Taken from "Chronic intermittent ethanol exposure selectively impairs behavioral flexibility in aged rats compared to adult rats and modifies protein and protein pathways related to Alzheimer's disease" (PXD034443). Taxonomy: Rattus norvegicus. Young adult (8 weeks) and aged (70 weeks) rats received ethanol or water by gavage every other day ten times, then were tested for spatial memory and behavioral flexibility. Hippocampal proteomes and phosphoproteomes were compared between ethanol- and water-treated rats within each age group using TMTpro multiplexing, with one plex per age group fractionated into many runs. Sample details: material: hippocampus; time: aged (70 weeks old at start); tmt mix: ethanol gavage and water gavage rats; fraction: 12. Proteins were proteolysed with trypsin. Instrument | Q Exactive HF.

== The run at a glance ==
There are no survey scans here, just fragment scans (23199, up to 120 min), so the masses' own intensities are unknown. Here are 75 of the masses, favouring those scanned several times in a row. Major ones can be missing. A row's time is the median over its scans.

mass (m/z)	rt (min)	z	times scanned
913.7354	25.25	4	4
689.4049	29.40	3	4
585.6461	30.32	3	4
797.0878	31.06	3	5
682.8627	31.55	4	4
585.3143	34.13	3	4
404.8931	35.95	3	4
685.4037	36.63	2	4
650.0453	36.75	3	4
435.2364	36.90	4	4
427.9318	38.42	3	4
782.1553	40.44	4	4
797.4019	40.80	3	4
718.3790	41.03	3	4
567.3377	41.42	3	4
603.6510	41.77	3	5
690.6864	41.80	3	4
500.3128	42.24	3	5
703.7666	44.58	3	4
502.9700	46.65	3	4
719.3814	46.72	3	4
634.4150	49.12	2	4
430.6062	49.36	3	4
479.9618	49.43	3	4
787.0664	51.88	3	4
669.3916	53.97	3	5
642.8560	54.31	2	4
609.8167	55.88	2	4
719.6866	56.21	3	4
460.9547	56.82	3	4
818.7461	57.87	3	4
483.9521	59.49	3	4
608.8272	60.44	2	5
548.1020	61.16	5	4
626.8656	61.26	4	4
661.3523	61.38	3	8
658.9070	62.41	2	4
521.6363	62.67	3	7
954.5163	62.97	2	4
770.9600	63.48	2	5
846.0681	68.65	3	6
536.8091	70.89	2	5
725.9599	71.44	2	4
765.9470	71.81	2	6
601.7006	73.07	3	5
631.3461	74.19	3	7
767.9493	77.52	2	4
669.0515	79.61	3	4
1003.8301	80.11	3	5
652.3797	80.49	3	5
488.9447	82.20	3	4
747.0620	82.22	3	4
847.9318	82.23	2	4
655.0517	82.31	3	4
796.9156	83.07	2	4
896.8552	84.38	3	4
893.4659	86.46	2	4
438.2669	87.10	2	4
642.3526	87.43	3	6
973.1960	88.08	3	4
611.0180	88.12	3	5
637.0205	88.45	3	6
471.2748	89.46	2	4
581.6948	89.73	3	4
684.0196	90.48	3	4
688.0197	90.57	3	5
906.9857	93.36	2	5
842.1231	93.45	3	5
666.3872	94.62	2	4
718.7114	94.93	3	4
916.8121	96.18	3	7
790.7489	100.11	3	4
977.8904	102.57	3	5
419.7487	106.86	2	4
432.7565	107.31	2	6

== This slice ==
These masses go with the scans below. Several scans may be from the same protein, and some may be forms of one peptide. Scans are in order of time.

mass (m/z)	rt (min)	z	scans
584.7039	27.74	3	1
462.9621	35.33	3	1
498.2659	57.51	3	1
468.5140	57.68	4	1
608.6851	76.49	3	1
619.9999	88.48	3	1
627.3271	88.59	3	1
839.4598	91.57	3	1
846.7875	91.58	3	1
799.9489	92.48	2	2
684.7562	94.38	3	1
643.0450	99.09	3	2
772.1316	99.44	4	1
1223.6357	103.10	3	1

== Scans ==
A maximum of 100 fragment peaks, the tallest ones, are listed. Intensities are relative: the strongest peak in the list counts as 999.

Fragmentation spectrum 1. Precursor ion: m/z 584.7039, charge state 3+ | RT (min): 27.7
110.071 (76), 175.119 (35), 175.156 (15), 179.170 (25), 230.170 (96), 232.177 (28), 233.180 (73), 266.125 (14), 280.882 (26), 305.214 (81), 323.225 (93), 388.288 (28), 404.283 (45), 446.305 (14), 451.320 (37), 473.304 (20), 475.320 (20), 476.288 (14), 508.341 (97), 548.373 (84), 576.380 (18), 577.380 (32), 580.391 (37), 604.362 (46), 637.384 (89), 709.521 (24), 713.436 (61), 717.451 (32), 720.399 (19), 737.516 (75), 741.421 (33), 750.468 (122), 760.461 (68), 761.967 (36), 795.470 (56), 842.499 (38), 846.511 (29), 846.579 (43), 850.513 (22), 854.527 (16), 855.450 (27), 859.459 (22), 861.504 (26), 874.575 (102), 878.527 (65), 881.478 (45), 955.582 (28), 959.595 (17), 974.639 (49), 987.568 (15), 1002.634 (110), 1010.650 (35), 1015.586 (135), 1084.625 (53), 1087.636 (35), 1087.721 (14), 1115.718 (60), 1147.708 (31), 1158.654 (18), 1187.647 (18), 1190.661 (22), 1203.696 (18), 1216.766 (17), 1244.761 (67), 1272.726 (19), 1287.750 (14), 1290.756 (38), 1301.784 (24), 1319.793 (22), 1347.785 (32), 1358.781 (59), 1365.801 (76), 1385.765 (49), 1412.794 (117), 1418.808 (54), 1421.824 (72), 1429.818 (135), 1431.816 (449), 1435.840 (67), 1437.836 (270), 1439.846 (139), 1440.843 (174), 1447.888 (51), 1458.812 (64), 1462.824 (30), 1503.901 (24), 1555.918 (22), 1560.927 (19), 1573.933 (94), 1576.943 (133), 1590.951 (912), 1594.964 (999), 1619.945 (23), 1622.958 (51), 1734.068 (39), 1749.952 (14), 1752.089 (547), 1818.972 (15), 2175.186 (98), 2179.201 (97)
Best hit: [TMTpro]-K[TMTpro]HQLEGK[TMTpro], 0.99
From: Intersectin-1 (Itsn1, Q9WVE9)
Peak labels:
ion	m/z
y1	451.320
y2	508.341
y3	637.384
y4	750.468
y5	878.527
y6	1015.586
b1	737.516
b2	874.575
b3	1002.634
b4	1115.718
b5	1244.761
b6	1301.784
y5-NH3	861.504
a1	709.521
a2	846.579
a3	974.639
a4	1087.721
a5	1216.766
p	1752.089
Imm-H	110.071
whole tag	305.214

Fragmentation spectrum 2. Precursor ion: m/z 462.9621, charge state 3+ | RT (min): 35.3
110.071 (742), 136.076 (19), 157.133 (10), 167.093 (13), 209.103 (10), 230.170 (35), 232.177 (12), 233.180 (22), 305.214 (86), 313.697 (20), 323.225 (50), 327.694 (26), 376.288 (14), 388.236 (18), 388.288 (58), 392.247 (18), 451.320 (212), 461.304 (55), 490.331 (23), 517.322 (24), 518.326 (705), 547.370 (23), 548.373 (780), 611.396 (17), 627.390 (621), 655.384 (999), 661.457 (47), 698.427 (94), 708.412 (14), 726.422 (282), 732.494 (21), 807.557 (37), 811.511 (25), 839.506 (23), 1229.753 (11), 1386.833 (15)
Best hit: [TMTpro]-VGGHALPK[TMTpro], 0.80; [TMTpro]-VGGHAIPK[TMTpro], 0.15
These differ only by I and L, which have the same mass.
From: Conserved oligomeric Golgi complex subunit 1 (Cog1, A0A8I6AFV4)
Peak labels for the leading candidate:
ion	m/z
y1	451.320
y2	548.373
y3	661.457
y4	732.494
b2	461.304
b3	518.326
b4	655.384
b5	726.422
b6	839.506
b5-H2O	708.412
a1	376.288
a3	490.331
a4	627.390
a5	698.427
a6	811.511
int. HA	209.103
Imm-H	110.071
whole tag	305.214

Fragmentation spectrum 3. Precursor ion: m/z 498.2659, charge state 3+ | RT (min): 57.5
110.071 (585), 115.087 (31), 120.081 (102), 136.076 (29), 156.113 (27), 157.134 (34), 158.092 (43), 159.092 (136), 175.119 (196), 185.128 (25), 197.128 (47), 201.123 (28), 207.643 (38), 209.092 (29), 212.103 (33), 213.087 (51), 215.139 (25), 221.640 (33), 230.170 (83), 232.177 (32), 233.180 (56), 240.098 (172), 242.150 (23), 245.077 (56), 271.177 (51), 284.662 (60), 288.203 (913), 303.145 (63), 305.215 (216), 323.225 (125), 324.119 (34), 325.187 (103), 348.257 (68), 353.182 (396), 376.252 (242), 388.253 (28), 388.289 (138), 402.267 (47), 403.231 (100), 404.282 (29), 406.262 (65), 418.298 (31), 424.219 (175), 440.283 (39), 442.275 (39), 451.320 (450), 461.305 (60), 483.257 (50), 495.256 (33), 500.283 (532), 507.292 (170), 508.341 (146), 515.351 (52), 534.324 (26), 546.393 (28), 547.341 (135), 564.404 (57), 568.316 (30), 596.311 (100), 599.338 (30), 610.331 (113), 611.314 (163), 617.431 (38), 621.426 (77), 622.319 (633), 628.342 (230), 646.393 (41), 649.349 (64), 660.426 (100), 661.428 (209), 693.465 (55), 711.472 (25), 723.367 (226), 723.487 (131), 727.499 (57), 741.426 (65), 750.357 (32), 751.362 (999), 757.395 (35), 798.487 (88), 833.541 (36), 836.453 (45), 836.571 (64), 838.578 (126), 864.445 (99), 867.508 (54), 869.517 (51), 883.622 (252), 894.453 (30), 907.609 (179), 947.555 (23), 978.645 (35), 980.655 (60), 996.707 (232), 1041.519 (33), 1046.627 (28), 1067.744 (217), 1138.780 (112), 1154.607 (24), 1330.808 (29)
Best hit: [TMTpro]-AMDEIQPDLR at M+1, 0.99
From: Vacuolar protein sorting-associated protein 28 homolog (Vps28, B5DEN9)
Peak labels:
ion	m/z
y1	175.119
y2	288.203
y3	403.231
y4	500.283
y5	628.342
y6	741.426
b1	376.252
b2	507.292
b3	622.319
b4	751.362
b5	864.445
y1-NH3	158.092
y2-NH3	271.177
y4-NH3	483.257
y5-H2O	610.331
y5-NH3	611.314
a1	348.257
a4	723.367
a5	836.453
whole tag	305.215

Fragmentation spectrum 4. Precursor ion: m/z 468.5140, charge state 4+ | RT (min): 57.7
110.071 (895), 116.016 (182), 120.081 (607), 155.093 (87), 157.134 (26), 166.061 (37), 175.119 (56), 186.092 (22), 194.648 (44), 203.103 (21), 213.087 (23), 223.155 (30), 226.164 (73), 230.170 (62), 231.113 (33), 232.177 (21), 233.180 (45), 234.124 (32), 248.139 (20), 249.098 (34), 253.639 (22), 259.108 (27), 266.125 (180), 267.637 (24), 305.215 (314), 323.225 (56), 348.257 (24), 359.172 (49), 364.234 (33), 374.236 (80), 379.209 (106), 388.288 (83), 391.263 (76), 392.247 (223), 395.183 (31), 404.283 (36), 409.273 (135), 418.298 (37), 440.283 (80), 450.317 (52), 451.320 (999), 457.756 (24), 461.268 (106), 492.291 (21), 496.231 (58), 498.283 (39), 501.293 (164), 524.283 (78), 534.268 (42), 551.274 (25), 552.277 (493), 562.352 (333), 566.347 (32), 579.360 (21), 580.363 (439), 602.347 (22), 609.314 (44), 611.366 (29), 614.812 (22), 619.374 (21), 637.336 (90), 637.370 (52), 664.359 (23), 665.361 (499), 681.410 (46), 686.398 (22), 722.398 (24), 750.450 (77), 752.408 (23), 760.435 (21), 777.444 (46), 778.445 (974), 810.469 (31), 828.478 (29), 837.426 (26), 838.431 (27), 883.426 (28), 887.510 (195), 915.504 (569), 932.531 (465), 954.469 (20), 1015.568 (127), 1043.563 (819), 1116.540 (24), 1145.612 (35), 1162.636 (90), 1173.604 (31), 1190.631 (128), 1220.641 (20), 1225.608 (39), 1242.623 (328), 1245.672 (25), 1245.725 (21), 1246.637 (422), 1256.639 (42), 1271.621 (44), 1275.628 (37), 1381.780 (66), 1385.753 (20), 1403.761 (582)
Best hit: [TMTpro]-SC[Carbamidomethyl]LLHQFTEK[TMTpro], 0.99
From: Ras-related protein Rab-14 (Rab14, P61107)
Peak labels:
ion	m/z
y1	451.320
y1(2+)	226.164
y2	580.363
y3	681.410
y4	828.478
b1	392.247
b2	552.277
b3	665.361
b4	778.445
b5	915.504
b6	1043.563
b7	1190.631
y2-H2O	562.352
y4-H2O	810.469
b2-H2O	534.268
b4-H2O	760.435
b7-NH3	1173.604
b8-H2O(2+)	637.336
a2	524.283
a3	637.370
a4	750.450
a5	887.510
a6	1015.568
a7	1162.636
int. HQ	266.125
int. LLH	364.234
int. LHQ	379.209
int. LLHQ	492.291
Imm-H	110.071
Imm-F	120.081
whole tag	305.215

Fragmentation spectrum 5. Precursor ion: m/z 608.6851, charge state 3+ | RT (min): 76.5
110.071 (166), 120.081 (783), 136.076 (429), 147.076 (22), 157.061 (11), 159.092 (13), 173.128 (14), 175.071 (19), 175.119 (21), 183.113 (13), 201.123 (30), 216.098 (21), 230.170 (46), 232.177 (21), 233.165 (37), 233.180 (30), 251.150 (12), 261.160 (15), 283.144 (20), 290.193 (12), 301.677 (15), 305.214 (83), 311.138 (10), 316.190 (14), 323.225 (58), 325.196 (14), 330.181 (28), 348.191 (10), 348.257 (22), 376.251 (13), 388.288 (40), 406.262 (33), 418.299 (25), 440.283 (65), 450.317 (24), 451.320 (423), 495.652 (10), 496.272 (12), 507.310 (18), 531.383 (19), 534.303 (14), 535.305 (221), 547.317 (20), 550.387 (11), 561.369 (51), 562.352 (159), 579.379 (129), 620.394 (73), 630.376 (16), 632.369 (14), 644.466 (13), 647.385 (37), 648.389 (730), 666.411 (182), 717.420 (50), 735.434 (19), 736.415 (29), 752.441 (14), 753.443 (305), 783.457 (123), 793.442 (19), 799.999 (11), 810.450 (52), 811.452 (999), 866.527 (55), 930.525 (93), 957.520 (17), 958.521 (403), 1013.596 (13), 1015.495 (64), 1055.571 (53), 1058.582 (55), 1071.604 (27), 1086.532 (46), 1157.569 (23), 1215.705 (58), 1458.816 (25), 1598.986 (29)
Best hit: [TMTpro]-TELYFLSSQK[TMTpro], 0.99
From: ubiquitinyl hydrolase 1 (Usp32, A0ABK0LXJ2)
Peak labels:
ion	m/z
y1	451.320
y2	579.379
y2(2+)	290.193
y3	666.411
y4	753.443
y5	866.527
y6	1013.596
b1	406.262
b2	535.305
b3	648.389
b4	811.452
b5	958.521
b6	1071.604
y2-H2O	561.369
y2-NH3	562.352
y3-NH3(2+)	325.196
y4-H2O	735.434
y4-NH3	736.415
b3-H2O	630.376
b4-H2O	793.442
a3	620.394
a4	783.457
a5	930.525
int. SS-CO	147.076
int. SS-H2O	157.061
int. LS-CO	173.128
int. SS	175.071
int. LS-H2O	183.113
int. LS	201.123
int. SQ	216.098
int. FL-CO	233.165
int. FL	261.160
int. YF-CO	283.144
int. YF	311.138
int. FLS-H2O	330.181
int. FLS	348.191
Imm-F	120.081
Imm-Y	136.076
whole tag	305.214

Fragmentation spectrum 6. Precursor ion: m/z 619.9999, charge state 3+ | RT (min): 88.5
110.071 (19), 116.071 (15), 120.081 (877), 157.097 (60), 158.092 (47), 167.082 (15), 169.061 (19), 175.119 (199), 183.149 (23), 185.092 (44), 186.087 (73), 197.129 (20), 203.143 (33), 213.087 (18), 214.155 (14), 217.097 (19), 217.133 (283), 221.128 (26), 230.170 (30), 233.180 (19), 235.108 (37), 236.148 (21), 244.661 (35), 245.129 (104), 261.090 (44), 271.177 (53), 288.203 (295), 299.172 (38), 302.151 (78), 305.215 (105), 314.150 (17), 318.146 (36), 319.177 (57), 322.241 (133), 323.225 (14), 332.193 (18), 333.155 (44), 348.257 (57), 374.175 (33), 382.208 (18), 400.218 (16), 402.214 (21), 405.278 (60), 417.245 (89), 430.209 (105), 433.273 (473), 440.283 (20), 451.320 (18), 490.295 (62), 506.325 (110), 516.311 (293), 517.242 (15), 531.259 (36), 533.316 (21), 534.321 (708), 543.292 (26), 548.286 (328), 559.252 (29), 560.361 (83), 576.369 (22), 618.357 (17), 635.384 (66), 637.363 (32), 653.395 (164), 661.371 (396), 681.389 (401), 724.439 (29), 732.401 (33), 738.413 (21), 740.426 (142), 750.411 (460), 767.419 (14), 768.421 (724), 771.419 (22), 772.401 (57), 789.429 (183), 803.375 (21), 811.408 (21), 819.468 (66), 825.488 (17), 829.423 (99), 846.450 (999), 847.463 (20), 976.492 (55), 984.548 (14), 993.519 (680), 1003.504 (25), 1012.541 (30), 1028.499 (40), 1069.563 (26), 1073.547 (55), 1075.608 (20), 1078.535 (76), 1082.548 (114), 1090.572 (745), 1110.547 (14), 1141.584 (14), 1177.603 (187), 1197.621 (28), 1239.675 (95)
Best hit: [TMTpro]-QTFSPFGQIMEIR, 0.99
From: Nucleolysin TIAR (Tial1, A0A9K3Y710)
Peak labels:
ion	m/z
y1	175.119
y2	288.203
y3	417.245
y4	548.286
y5	661.371
y6	789.429
y7	846.450
y8	993.519
y9	1090.572
y10	1177.603
b1	433.273
b2	534.321
b3	681.389
b4	768.421
b6	1012.541
b7	1069.563
b8	1197.621
y1-NH3	158.092
y2-NH3	271.177
y3-NH3	400.218
y4-NH3	531.259
y6-H2O	771.419
y6-NH3	772.401
y7-NH3	829.423
y8-NH3	976.492
y9-NH3	1073.547
b2-H2O	516.311
b4-H2O	750.411
b5-H2O	847.463
a1	405.278
a2	506.325
a3	653.395
a4	740.426
a6	984.548
int. SP-CO	157.097
int. SP-H2O	167.082
int. SP	185.092
int. GQ	186.087
int. FS-H2O	217.097
int. PF-CO	217.133
int. FS	235.108
int. PF	245.129
int. ME	261.090
int. GQI	299.172
int. PFG	302.151
int. FGQ	333.155
int. IME	374.175
int. PFGQ	430.209
int. PFGQI	543.292
Imm-F	120.081
whole tag	305.215

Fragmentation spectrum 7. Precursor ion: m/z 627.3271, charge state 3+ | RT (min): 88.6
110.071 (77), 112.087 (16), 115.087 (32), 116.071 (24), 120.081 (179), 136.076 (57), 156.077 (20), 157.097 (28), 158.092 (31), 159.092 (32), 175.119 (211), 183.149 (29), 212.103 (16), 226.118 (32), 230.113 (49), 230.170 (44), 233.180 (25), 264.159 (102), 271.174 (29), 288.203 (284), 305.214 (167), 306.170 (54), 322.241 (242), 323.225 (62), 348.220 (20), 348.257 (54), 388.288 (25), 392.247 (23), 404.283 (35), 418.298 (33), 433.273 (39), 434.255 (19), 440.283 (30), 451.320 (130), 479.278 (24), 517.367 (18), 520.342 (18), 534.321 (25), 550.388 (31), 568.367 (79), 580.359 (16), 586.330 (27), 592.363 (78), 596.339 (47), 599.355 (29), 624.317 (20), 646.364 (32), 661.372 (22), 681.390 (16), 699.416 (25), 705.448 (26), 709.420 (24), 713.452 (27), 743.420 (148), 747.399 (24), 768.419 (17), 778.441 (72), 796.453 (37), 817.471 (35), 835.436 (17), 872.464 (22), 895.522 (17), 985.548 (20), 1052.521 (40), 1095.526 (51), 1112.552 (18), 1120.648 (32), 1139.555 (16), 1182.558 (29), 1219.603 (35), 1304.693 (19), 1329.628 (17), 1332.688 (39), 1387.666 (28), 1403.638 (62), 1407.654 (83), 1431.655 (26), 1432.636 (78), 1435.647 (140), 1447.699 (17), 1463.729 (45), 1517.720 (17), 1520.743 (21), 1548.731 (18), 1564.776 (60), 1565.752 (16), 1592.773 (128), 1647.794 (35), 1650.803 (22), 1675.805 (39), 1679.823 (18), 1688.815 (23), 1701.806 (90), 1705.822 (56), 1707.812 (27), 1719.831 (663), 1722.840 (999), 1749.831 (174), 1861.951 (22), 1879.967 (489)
Best hit: no reliable match

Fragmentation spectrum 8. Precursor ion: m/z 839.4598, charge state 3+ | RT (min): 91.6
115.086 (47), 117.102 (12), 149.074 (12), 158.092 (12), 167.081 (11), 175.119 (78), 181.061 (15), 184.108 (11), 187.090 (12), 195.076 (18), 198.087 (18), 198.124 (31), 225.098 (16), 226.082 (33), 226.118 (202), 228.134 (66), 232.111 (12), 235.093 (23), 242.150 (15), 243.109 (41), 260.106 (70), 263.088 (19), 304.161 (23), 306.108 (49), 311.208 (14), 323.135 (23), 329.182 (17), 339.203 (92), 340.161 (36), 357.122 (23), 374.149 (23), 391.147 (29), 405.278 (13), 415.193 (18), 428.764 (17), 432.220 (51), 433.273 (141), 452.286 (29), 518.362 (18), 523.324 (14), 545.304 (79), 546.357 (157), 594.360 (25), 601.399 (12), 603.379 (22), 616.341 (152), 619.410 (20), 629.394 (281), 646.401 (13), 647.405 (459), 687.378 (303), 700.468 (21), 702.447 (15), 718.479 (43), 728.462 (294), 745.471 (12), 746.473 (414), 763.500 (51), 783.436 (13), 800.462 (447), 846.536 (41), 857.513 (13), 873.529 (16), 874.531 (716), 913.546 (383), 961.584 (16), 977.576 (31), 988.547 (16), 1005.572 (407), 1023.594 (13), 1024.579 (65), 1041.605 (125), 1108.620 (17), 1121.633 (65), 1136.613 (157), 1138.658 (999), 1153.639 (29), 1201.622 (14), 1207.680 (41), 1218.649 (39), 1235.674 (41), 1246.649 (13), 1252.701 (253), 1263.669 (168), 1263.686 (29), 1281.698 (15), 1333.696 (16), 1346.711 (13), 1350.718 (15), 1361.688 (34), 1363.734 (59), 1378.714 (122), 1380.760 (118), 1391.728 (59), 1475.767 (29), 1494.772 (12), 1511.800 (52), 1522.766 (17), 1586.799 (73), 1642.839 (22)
Best hit: [TMTpro]-QLTVQMMQNPQILAALQER, 0.99
From: Nucleosome assembly protein 1-like 1 (Nap1l1, Q9Z2G8)
Peak labels:
ion	m/z
y1	175.119
y2	304.161
y3	432.220
y4	545.304
y5	616.341
y6	687.378
y7	800.462
y8	913.546
y9	1041.605
y10	1138.658
y11	1252.701
y12	1380.760
y13	1511.800
y14	1642.839
b1	433.273
b2	546.357
b3	647.405
b4	746.473
b5	874.531
b6	1005.572
b7	1136.613
b9	1378.714
b10	1475.767
y1-NH3	158.092
y3-NH3	415.193
y7-NH3	783.436
y9-H2O	1023.594
y9-NH3	1024.579
y10-NH3	1121.633
y11-NH3	1235.674
y12-NH3	1363.734
y13-NH3	1494.772
b3-H2O	629.394
b4-H2O	728.462
b5-NH3	857.513
b6-NH3	988.547
b8-H2O	1246.649
b9-NH3	1361.688
b11-NH3	1586.799
a1	405.278
a2	518.362
a3	619.410
a4	718.479
a5	846.536
a6	977.576
a7	1108.620
a9	1350.718
int. PQ-CO	198.124
int. PQ	226.118
int. VQ	228.134
int. QM-CO	232.111
int. MM-CO	235.093
int. QI	242.150
int. QN	243.109
int. QM	260.106
int. MM	263.088
int. TVQ	329.182
int. PQI	339.203
int. QNP	340.161
int. MQN	374.149
int. QMM	391.147
int. PQIL	452.286
int. PQILA	523.324
int. PQILAA	594.360

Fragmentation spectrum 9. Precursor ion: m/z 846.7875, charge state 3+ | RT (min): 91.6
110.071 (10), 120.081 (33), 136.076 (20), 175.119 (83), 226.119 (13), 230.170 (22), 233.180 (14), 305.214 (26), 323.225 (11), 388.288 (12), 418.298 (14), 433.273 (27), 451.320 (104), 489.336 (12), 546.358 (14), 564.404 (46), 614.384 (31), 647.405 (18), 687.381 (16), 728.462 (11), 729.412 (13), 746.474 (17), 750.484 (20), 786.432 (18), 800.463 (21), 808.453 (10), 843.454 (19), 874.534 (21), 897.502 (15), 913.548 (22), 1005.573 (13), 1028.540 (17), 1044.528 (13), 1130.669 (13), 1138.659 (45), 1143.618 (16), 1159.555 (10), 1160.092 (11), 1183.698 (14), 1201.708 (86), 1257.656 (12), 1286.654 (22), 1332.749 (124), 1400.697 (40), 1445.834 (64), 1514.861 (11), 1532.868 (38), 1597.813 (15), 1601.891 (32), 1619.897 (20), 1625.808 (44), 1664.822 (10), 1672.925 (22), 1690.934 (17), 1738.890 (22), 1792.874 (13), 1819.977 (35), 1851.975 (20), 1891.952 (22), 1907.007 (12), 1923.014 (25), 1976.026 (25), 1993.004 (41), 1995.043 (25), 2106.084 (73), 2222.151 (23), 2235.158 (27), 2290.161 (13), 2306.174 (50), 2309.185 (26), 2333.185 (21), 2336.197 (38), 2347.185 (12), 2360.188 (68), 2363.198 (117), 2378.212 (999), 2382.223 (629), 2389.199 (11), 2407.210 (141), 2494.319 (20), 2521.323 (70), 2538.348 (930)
Best hit: no confident match

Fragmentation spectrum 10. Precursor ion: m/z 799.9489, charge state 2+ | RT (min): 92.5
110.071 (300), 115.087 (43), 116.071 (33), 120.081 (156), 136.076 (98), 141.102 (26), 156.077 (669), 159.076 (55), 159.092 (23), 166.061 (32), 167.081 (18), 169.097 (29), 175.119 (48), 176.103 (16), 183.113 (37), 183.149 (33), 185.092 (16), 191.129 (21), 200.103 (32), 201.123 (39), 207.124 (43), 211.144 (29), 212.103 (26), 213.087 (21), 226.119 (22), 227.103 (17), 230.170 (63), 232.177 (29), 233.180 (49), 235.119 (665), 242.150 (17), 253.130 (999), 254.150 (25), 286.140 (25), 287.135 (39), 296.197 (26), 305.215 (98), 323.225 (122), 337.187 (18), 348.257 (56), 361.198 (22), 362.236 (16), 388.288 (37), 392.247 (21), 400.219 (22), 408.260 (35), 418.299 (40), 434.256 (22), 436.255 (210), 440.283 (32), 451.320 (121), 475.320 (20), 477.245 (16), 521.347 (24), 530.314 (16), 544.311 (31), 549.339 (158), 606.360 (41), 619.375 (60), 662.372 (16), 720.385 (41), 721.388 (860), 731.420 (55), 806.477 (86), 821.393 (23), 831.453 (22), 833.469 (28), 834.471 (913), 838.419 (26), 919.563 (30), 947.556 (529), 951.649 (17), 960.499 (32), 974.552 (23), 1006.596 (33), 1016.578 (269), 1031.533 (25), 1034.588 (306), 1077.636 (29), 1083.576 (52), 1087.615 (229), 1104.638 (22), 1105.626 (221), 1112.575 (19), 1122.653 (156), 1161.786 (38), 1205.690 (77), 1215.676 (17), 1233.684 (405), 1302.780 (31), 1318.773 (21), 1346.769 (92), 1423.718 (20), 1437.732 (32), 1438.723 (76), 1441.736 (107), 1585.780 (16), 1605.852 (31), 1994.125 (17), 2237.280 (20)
Best hit: [TMTpro]-MIGDILSAQLPH, 0.99
From: Intersectin-1 (Itsn1, Q9WVE9)
Peak labels:
ion	m/z
y1	156.077
y2	253.130
b1	436.255
b2	549.339
b3	606.360
b4	721.388
b5	834.471
b6	947.556
b7	1034.588
b8	1105.626
b9	1233.684
b10	1346.769
y2-H2O	235.119
y4-NH3	477.245
b7-H2O	1016.578
b8-H2O	1087.615
b9-H2O	1215.676
a1	408.260
a2	521.347
a5	806.477
a6	919.563
a7	1006.596
a8	1077.636
a9	1205.690
a10	1318.773
int. SA	159.076
int. LS-H2O	183.113
int. LP-CO	183.149
int. AQ	200.103
int. LS	201.123
int. LP	211.144
int. QL	242.150
int. IGD	286.140
int. SAQ	287.135
int. LSAQ	400.219
Imm-H	110.071
whole tag	305.215

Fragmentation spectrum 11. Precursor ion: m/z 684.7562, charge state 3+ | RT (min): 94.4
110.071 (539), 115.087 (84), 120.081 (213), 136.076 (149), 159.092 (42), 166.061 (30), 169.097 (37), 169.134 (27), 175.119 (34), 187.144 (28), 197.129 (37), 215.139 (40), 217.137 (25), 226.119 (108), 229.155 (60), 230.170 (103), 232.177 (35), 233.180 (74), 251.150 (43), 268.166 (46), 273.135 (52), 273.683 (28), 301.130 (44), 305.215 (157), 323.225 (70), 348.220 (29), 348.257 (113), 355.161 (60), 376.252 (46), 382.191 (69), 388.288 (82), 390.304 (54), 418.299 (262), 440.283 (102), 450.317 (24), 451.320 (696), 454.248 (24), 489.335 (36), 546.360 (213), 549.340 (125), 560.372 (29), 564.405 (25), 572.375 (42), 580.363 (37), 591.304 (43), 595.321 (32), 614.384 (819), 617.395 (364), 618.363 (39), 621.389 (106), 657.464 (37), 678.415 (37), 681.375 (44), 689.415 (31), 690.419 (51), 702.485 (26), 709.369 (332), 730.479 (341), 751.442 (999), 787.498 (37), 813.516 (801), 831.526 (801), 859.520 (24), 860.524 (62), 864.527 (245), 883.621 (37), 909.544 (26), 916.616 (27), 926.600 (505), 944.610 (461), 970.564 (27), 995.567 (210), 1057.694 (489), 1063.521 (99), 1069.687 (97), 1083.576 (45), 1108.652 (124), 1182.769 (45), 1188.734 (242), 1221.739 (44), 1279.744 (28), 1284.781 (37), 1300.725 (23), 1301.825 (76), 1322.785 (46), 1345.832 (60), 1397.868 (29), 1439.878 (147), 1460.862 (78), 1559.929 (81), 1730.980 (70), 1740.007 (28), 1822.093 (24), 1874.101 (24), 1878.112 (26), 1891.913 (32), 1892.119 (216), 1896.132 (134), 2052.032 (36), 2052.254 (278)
Best hit: [TMTpro]-LQALTLLMIHYK[TMTpro], 0.99
From: PDZ domain-containing protein 8 (Pdzd8, D3ZXY2)
Peak labels:
ion	m/z
y1	451.320
y2	614.384
y3	751.442
y4	864.527
y5	995.567
y6	1108.652
y7	1221.739
y8	1322.785
b1	418.299
b2	546.360
b3	617.395
b4	730.479
b5	831.526
b6	944.610
b7	1057.694
b8	1188.734
b9	1301.825
b5-H2O	813.516
b6-H2O	926.600
a1	390.304
a4	702.485
a6	916.616
p	2052.254
int. LT-CO	187.144
int. LT-H2O	197.129
int. LT	215.139
int. IH	251.150
int. HY-CO	273.135
int. HY	301.130
int. MIH	382.191
Imm-H	110.071
Imm-Y	136.076
whole tag	305.215

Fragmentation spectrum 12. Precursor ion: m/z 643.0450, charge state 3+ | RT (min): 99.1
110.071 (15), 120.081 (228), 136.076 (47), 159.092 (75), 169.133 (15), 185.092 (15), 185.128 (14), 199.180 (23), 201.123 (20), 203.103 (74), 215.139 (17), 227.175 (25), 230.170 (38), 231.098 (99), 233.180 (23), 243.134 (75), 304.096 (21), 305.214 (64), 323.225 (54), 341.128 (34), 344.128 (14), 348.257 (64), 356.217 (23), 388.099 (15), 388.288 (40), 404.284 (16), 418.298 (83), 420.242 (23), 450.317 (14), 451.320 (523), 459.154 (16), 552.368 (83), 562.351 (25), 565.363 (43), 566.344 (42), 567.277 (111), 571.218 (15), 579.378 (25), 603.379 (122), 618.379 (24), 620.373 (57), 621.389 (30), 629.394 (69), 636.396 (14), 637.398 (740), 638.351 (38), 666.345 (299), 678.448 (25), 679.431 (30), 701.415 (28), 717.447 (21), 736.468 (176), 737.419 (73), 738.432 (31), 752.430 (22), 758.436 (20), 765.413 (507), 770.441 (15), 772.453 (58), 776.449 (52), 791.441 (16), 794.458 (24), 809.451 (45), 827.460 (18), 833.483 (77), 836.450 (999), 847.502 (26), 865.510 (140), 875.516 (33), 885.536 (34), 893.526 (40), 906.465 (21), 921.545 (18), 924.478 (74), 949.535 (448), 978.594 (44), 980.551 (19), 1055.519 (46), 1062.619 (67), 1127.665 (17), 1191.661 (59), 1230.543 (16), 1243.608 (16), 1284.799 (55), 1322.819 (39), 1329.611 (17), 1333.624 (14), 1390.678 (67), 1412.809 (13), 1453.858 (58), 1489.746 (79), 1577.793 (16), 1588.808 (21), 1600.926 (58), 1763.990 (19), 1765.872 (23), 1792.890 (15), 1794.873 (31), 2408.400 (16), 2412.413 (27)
Best hit: [TMTpro]-DM[Oxidation]VVALLEVWK[TMTpro], 0.99
From: ubiquitinyl hydrolase 1 (Usp32, A0ABK0LXJ2)
Peak labels:
ion	m/z
y1	451.320
y2	637.398
y3	736.468
y4	865.510
y5	978.594
b1	420.242
b2	567.277
b3	666.345
b4	765.413
b5	836.450
b6	949.535
b7	1062.619
b8	1191.661
y2-NH3	620.373
y4-H2O	847.502
b4-CH4SO	701.415
b5-CH4SO	772.453
b6-CH4SO	885.536
b8-CH4SO	1127.665
b10-CH4SO	1412.809
a3	638.351
a4	737.419
a6	921.545
int. AL	185.128
int. LL-CO	199.180
int. LE-CO	215.139
int. LL	227.175
int. LE	243.134
int. LLE	356.217
Imm-W	159.092
whole tag	305.214

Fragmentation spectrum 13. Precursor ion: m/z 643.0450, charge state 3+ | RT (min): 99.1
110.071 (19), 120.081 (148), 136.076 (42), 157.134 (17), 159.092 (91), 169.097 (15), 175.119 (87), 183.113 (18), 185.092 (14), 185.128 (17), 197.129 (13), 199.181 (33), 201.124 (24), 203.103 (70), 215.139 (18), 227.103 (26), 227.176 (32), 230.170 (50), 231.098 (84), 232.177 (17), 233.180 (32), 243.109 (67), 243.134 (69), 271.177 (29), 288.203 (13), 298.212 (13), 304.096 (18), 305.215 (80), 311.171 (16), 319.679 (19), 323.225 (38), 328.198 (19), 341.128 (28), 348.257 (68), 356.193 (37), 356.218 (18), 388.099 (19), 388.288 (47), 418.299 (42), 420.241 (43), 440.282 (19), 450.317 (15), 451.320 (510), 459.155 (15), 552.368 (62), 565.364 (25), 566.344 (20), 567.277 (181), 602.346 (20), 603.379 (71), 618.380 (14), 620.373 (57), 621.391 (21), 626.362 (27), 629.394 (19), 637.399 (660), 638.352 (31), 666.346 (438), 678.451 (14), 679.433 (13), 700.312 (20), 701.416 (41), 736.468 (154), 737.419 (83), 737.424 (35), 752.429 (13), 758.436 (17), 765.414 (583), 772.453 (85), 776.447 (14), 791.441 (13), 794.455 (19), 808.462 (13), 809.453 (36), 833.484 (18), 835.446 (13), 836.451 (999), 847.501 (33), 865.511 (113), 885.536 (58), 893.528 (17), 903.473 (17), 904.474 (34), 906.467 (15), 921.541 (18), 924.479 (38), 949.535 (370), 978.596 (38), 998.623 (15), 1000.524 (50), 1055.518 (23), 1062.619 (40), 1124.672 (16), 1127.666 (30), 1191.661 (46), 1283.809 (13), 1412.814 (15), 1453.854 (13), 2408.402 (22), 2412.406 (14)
Same precursor as scan 12 and at about the same time. Shared peaks include scan 12's b6, b7, b8, y1, y2, y3, y4 and y5.
Best hit: [TMTpro]-DM[Oxidation]VVALLEVWK[TMTpro], 0.99
From: ubiquitinyl hydrolase 1 (Usp32, A0ABK0LXJ2)
Peak labels:
ion	m/z
y1	451.320
y2	637.399
y3	736.468
y4	865.511
y5	978.596
b1	420.241
b2	567.277
b3	666.346
b4	765.414
b5	836.451
b6	949.535
b7	1062.619
b8	1191.661
y2-NH3	620.373
y4-H2O	847.501
b3-CH4SO	602.346
b4-CH4SO	701.416
b5-CH4SO	772.453
b6-CH4SO	885.536
b7-CH4SO	998.623
b8-CH4SO	1127.666
b10-CH4SO	1412.814
a3	638.352
a4	737.419
a5	808.462
a6	921.541
int. AL-CO	157.134
int. AL	185.128
int. LL-CO	199.181
int. LE-CO	215.139
int. LL	227.176
int. LE	243.134
int. ALL	298.212
int. LLE	356.218
Imm-W	159.092
whole tag	305.215

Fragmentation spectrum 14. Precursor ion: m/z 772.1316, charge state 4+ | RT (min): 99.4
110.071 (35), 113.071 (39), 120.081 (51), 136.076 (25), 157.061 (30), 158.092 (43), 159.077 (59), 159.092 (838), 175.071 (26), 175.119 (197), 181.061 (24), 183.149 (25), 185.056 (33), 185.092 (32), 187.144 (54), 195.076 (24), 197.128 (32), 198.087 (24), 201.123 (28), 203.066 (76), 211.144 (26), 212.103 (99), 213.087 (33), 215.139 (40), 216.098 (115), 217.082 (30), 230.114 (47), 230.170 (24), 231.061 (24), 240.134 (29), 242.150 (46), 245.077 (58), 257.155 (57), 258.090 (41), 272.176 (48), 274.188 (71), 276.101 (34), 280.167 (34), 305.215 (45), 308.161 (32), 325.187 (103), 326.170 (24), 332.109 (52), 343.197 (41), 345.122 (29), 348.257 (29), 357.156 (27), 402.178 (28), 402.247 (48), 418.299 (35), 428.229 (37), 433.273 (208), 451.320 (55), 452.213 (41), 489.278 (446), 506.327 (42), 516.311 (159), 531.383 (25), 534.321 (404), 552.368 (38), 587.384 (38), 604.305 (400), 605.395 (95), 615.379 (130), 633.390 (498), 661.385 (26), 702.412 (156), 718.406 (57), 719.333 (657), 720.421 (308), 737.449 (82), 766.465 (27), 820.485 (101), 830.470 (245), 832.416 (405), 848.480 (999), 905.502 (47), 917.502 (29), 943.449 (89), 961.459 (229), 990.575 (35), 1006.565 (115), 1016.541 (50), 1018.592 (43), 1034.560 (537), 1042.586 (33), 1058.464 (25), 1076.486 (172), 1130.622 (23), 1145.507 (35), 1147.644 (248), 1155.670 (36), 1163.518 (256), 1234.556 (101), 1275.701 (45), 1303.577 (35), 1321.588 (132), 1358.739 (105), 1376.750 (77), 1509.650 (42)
Best hit: [TMTpro]-QTVSQWLQTLSGMSASDELDDSQVR, 0.99
From: Vacuolar protein sorting-associated protein 28 homolog (Vps28, B5DEN9)
Peak labels:
ion	m/z
y1	175.119
y2	274.188
y3	402.247
y4	489.278
y5	604.305
y6	719.333
y7	832.416
y8	961.459
y9	1076.486
y10	1163.518
y11	1234.556
y12	1321.588
y14	1509.650
b1	433.273
b2	534.321
b3	633.390
b4	720.421
b5	848.480
b6	1034.560
b7	1147.644
b8	1275.701
b9	1376.750
y1-NH3	158.092
y8-H2O	943.449
y10-H2O	1145.507
y12-H2O	1303.577
b2-H2O	516.311
b3-H2O	615.379
b4-H2O	702.412
b5-H2O	830.470
b6-H2O	1016.541
b7-NH3	1130.622
b9-H2O	1358.739
a2	506.327
a3	605.395
a5	820.485
a6	1006.565
int. SA	159.077
int. SD-CO	175.071
int. SD-H2O	185.056
int. TL-CO	187.144
int. TL-H2O	197.128
int. SQ-H2O	198.087
int. TV	201.123
int. SD	203.066
int. QT-H2O	212.103
int. TL	215.139
int. SQ	216.098
int. DE-CO	217.082
int. QT	230.114
int. DD	231.061
int. LQ	242.150
int. DE	245.077
int. SGM-H2O	258.090
int. SGM	276.101
int. LQT-H2O	325.187
int. SDE	332.109
int. LQT	343.197
int. SQW	402.178
int. QWL	428.229
Imm-W	159.092
whole tag	305.215

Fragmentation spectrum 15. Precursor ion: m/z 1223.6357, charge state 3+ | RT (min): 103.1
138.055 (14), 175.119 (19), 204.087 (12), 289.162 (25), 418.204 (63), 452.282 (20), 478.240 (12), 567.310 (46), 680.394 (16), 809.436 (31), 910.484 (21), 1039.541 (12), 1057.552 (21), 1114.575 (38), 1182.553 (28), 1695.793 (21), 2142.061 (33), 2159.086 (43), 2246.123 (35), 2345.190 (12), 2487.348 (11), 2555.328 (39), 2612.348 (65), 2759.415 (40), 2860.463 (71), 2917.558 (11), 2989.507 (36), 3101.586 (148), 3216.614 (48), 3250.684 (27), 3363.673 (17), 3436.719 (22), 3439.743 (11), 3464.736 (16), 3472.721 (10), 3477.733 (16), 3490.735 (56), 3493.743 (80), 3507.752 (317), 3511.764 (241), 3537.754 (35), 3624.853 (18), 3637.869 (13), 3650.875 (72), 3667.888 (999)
Best hit: [TMTpro]-FDLETFGPLVSPPIRPSLSEGLFNAFDENR, 0.99
From: ubiquitinyl hydrolase 1 (Usp32, A0ABK0LXJ2)
Peak labels:
ion	m/z
y1	175.119
y2	289.162
y3	418.204
y10	1182.553
y15	1695.793
y19	2159.086
y20	2246.123
y21	2345.190
y23	2555.328
y24	2612.348
y25	2759.415
y26	2860.463
y27	2989.507
b1	452.282
b2	567.310
b3	680.394
b4	809.436
b5	910.484
b6	1057.552
b7	1114.575
b20	2487.348
y19-NH3	2142.061
b6-H2O	1039.541
b29-NH3	3477.733

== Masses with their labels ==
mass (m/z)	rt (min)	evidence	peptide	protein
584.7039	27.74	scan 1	[TMTpro]-K[TMTpro]HQLEGK[TMTpro]	Itsn1
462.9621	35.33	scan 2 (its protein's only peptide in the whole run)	[TMTpro]-VGGHALPK[TMTpro] (I or L uncertain)	Cog1 (rests on one peptide)
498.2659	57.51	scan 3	[TMTpro]-AMDEIQPDLR at M+1	Vps28
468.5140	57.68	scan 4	[TMTpro]-SC[Carbamidomethyl]LLHQFTEK[TMTpro]	Rab14
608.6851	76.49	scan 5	[TMTpro]-TELYFLSSQK[TMTpro]	Usp32
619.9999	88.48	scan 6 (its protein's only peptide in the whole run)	[TMTpro]-QTFSPFGQIMEIR	Tial1 (rests on one peptide)
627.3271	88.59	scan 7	unassigned	-
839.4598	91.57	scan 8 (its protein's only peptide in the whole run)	[TMTpro]-QLTVQMMQNPQILAALQER	Nap1l1 (rests on one peptide)
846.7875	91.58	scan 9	unassigned	-
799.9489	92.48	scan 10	[TMTpro]-MIGDILSAQLPH	Itsn1
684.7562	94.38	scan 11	[TMTpro]-LQALTLLMIHYK[TMTpro]	Pdzd8
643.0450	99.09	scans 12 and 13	[TMTpro]-DM[Oxidation]VVALLEVWK[TMTpro]	Usp32
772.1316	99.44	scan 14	[TMTpro]-QTVSQWLQTLSGMSASDELDDSQVR	Vps28
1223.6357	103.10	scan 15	[TMTpro]-FDLETFGPLVSPPIRPSLSEGLFNAFDENR	Usp32

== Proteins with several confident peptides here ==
- Scans 1 and 10: 2 peptides of Intersectin-1 (Itsn1, Q9WVE9). These scans cover residues 488-494 and 1306-1317 of its 1713 residues.
- Scans 3 and 14: 2 peptides of Vacuolar protein sorting-associated protein 28 homolog (Vps28, B5DEN9). These scans cover residues 156-165 and 185-209 of its 228 residues.
- Scans 5, 12, 13 and 15: 3 peptides of ubiquitinyl hydrolase 1 (Usp32, A0ABK0LXJ2). These scans cover residues 286-315, 362-372 and 1157-1166 of its 1675 residues.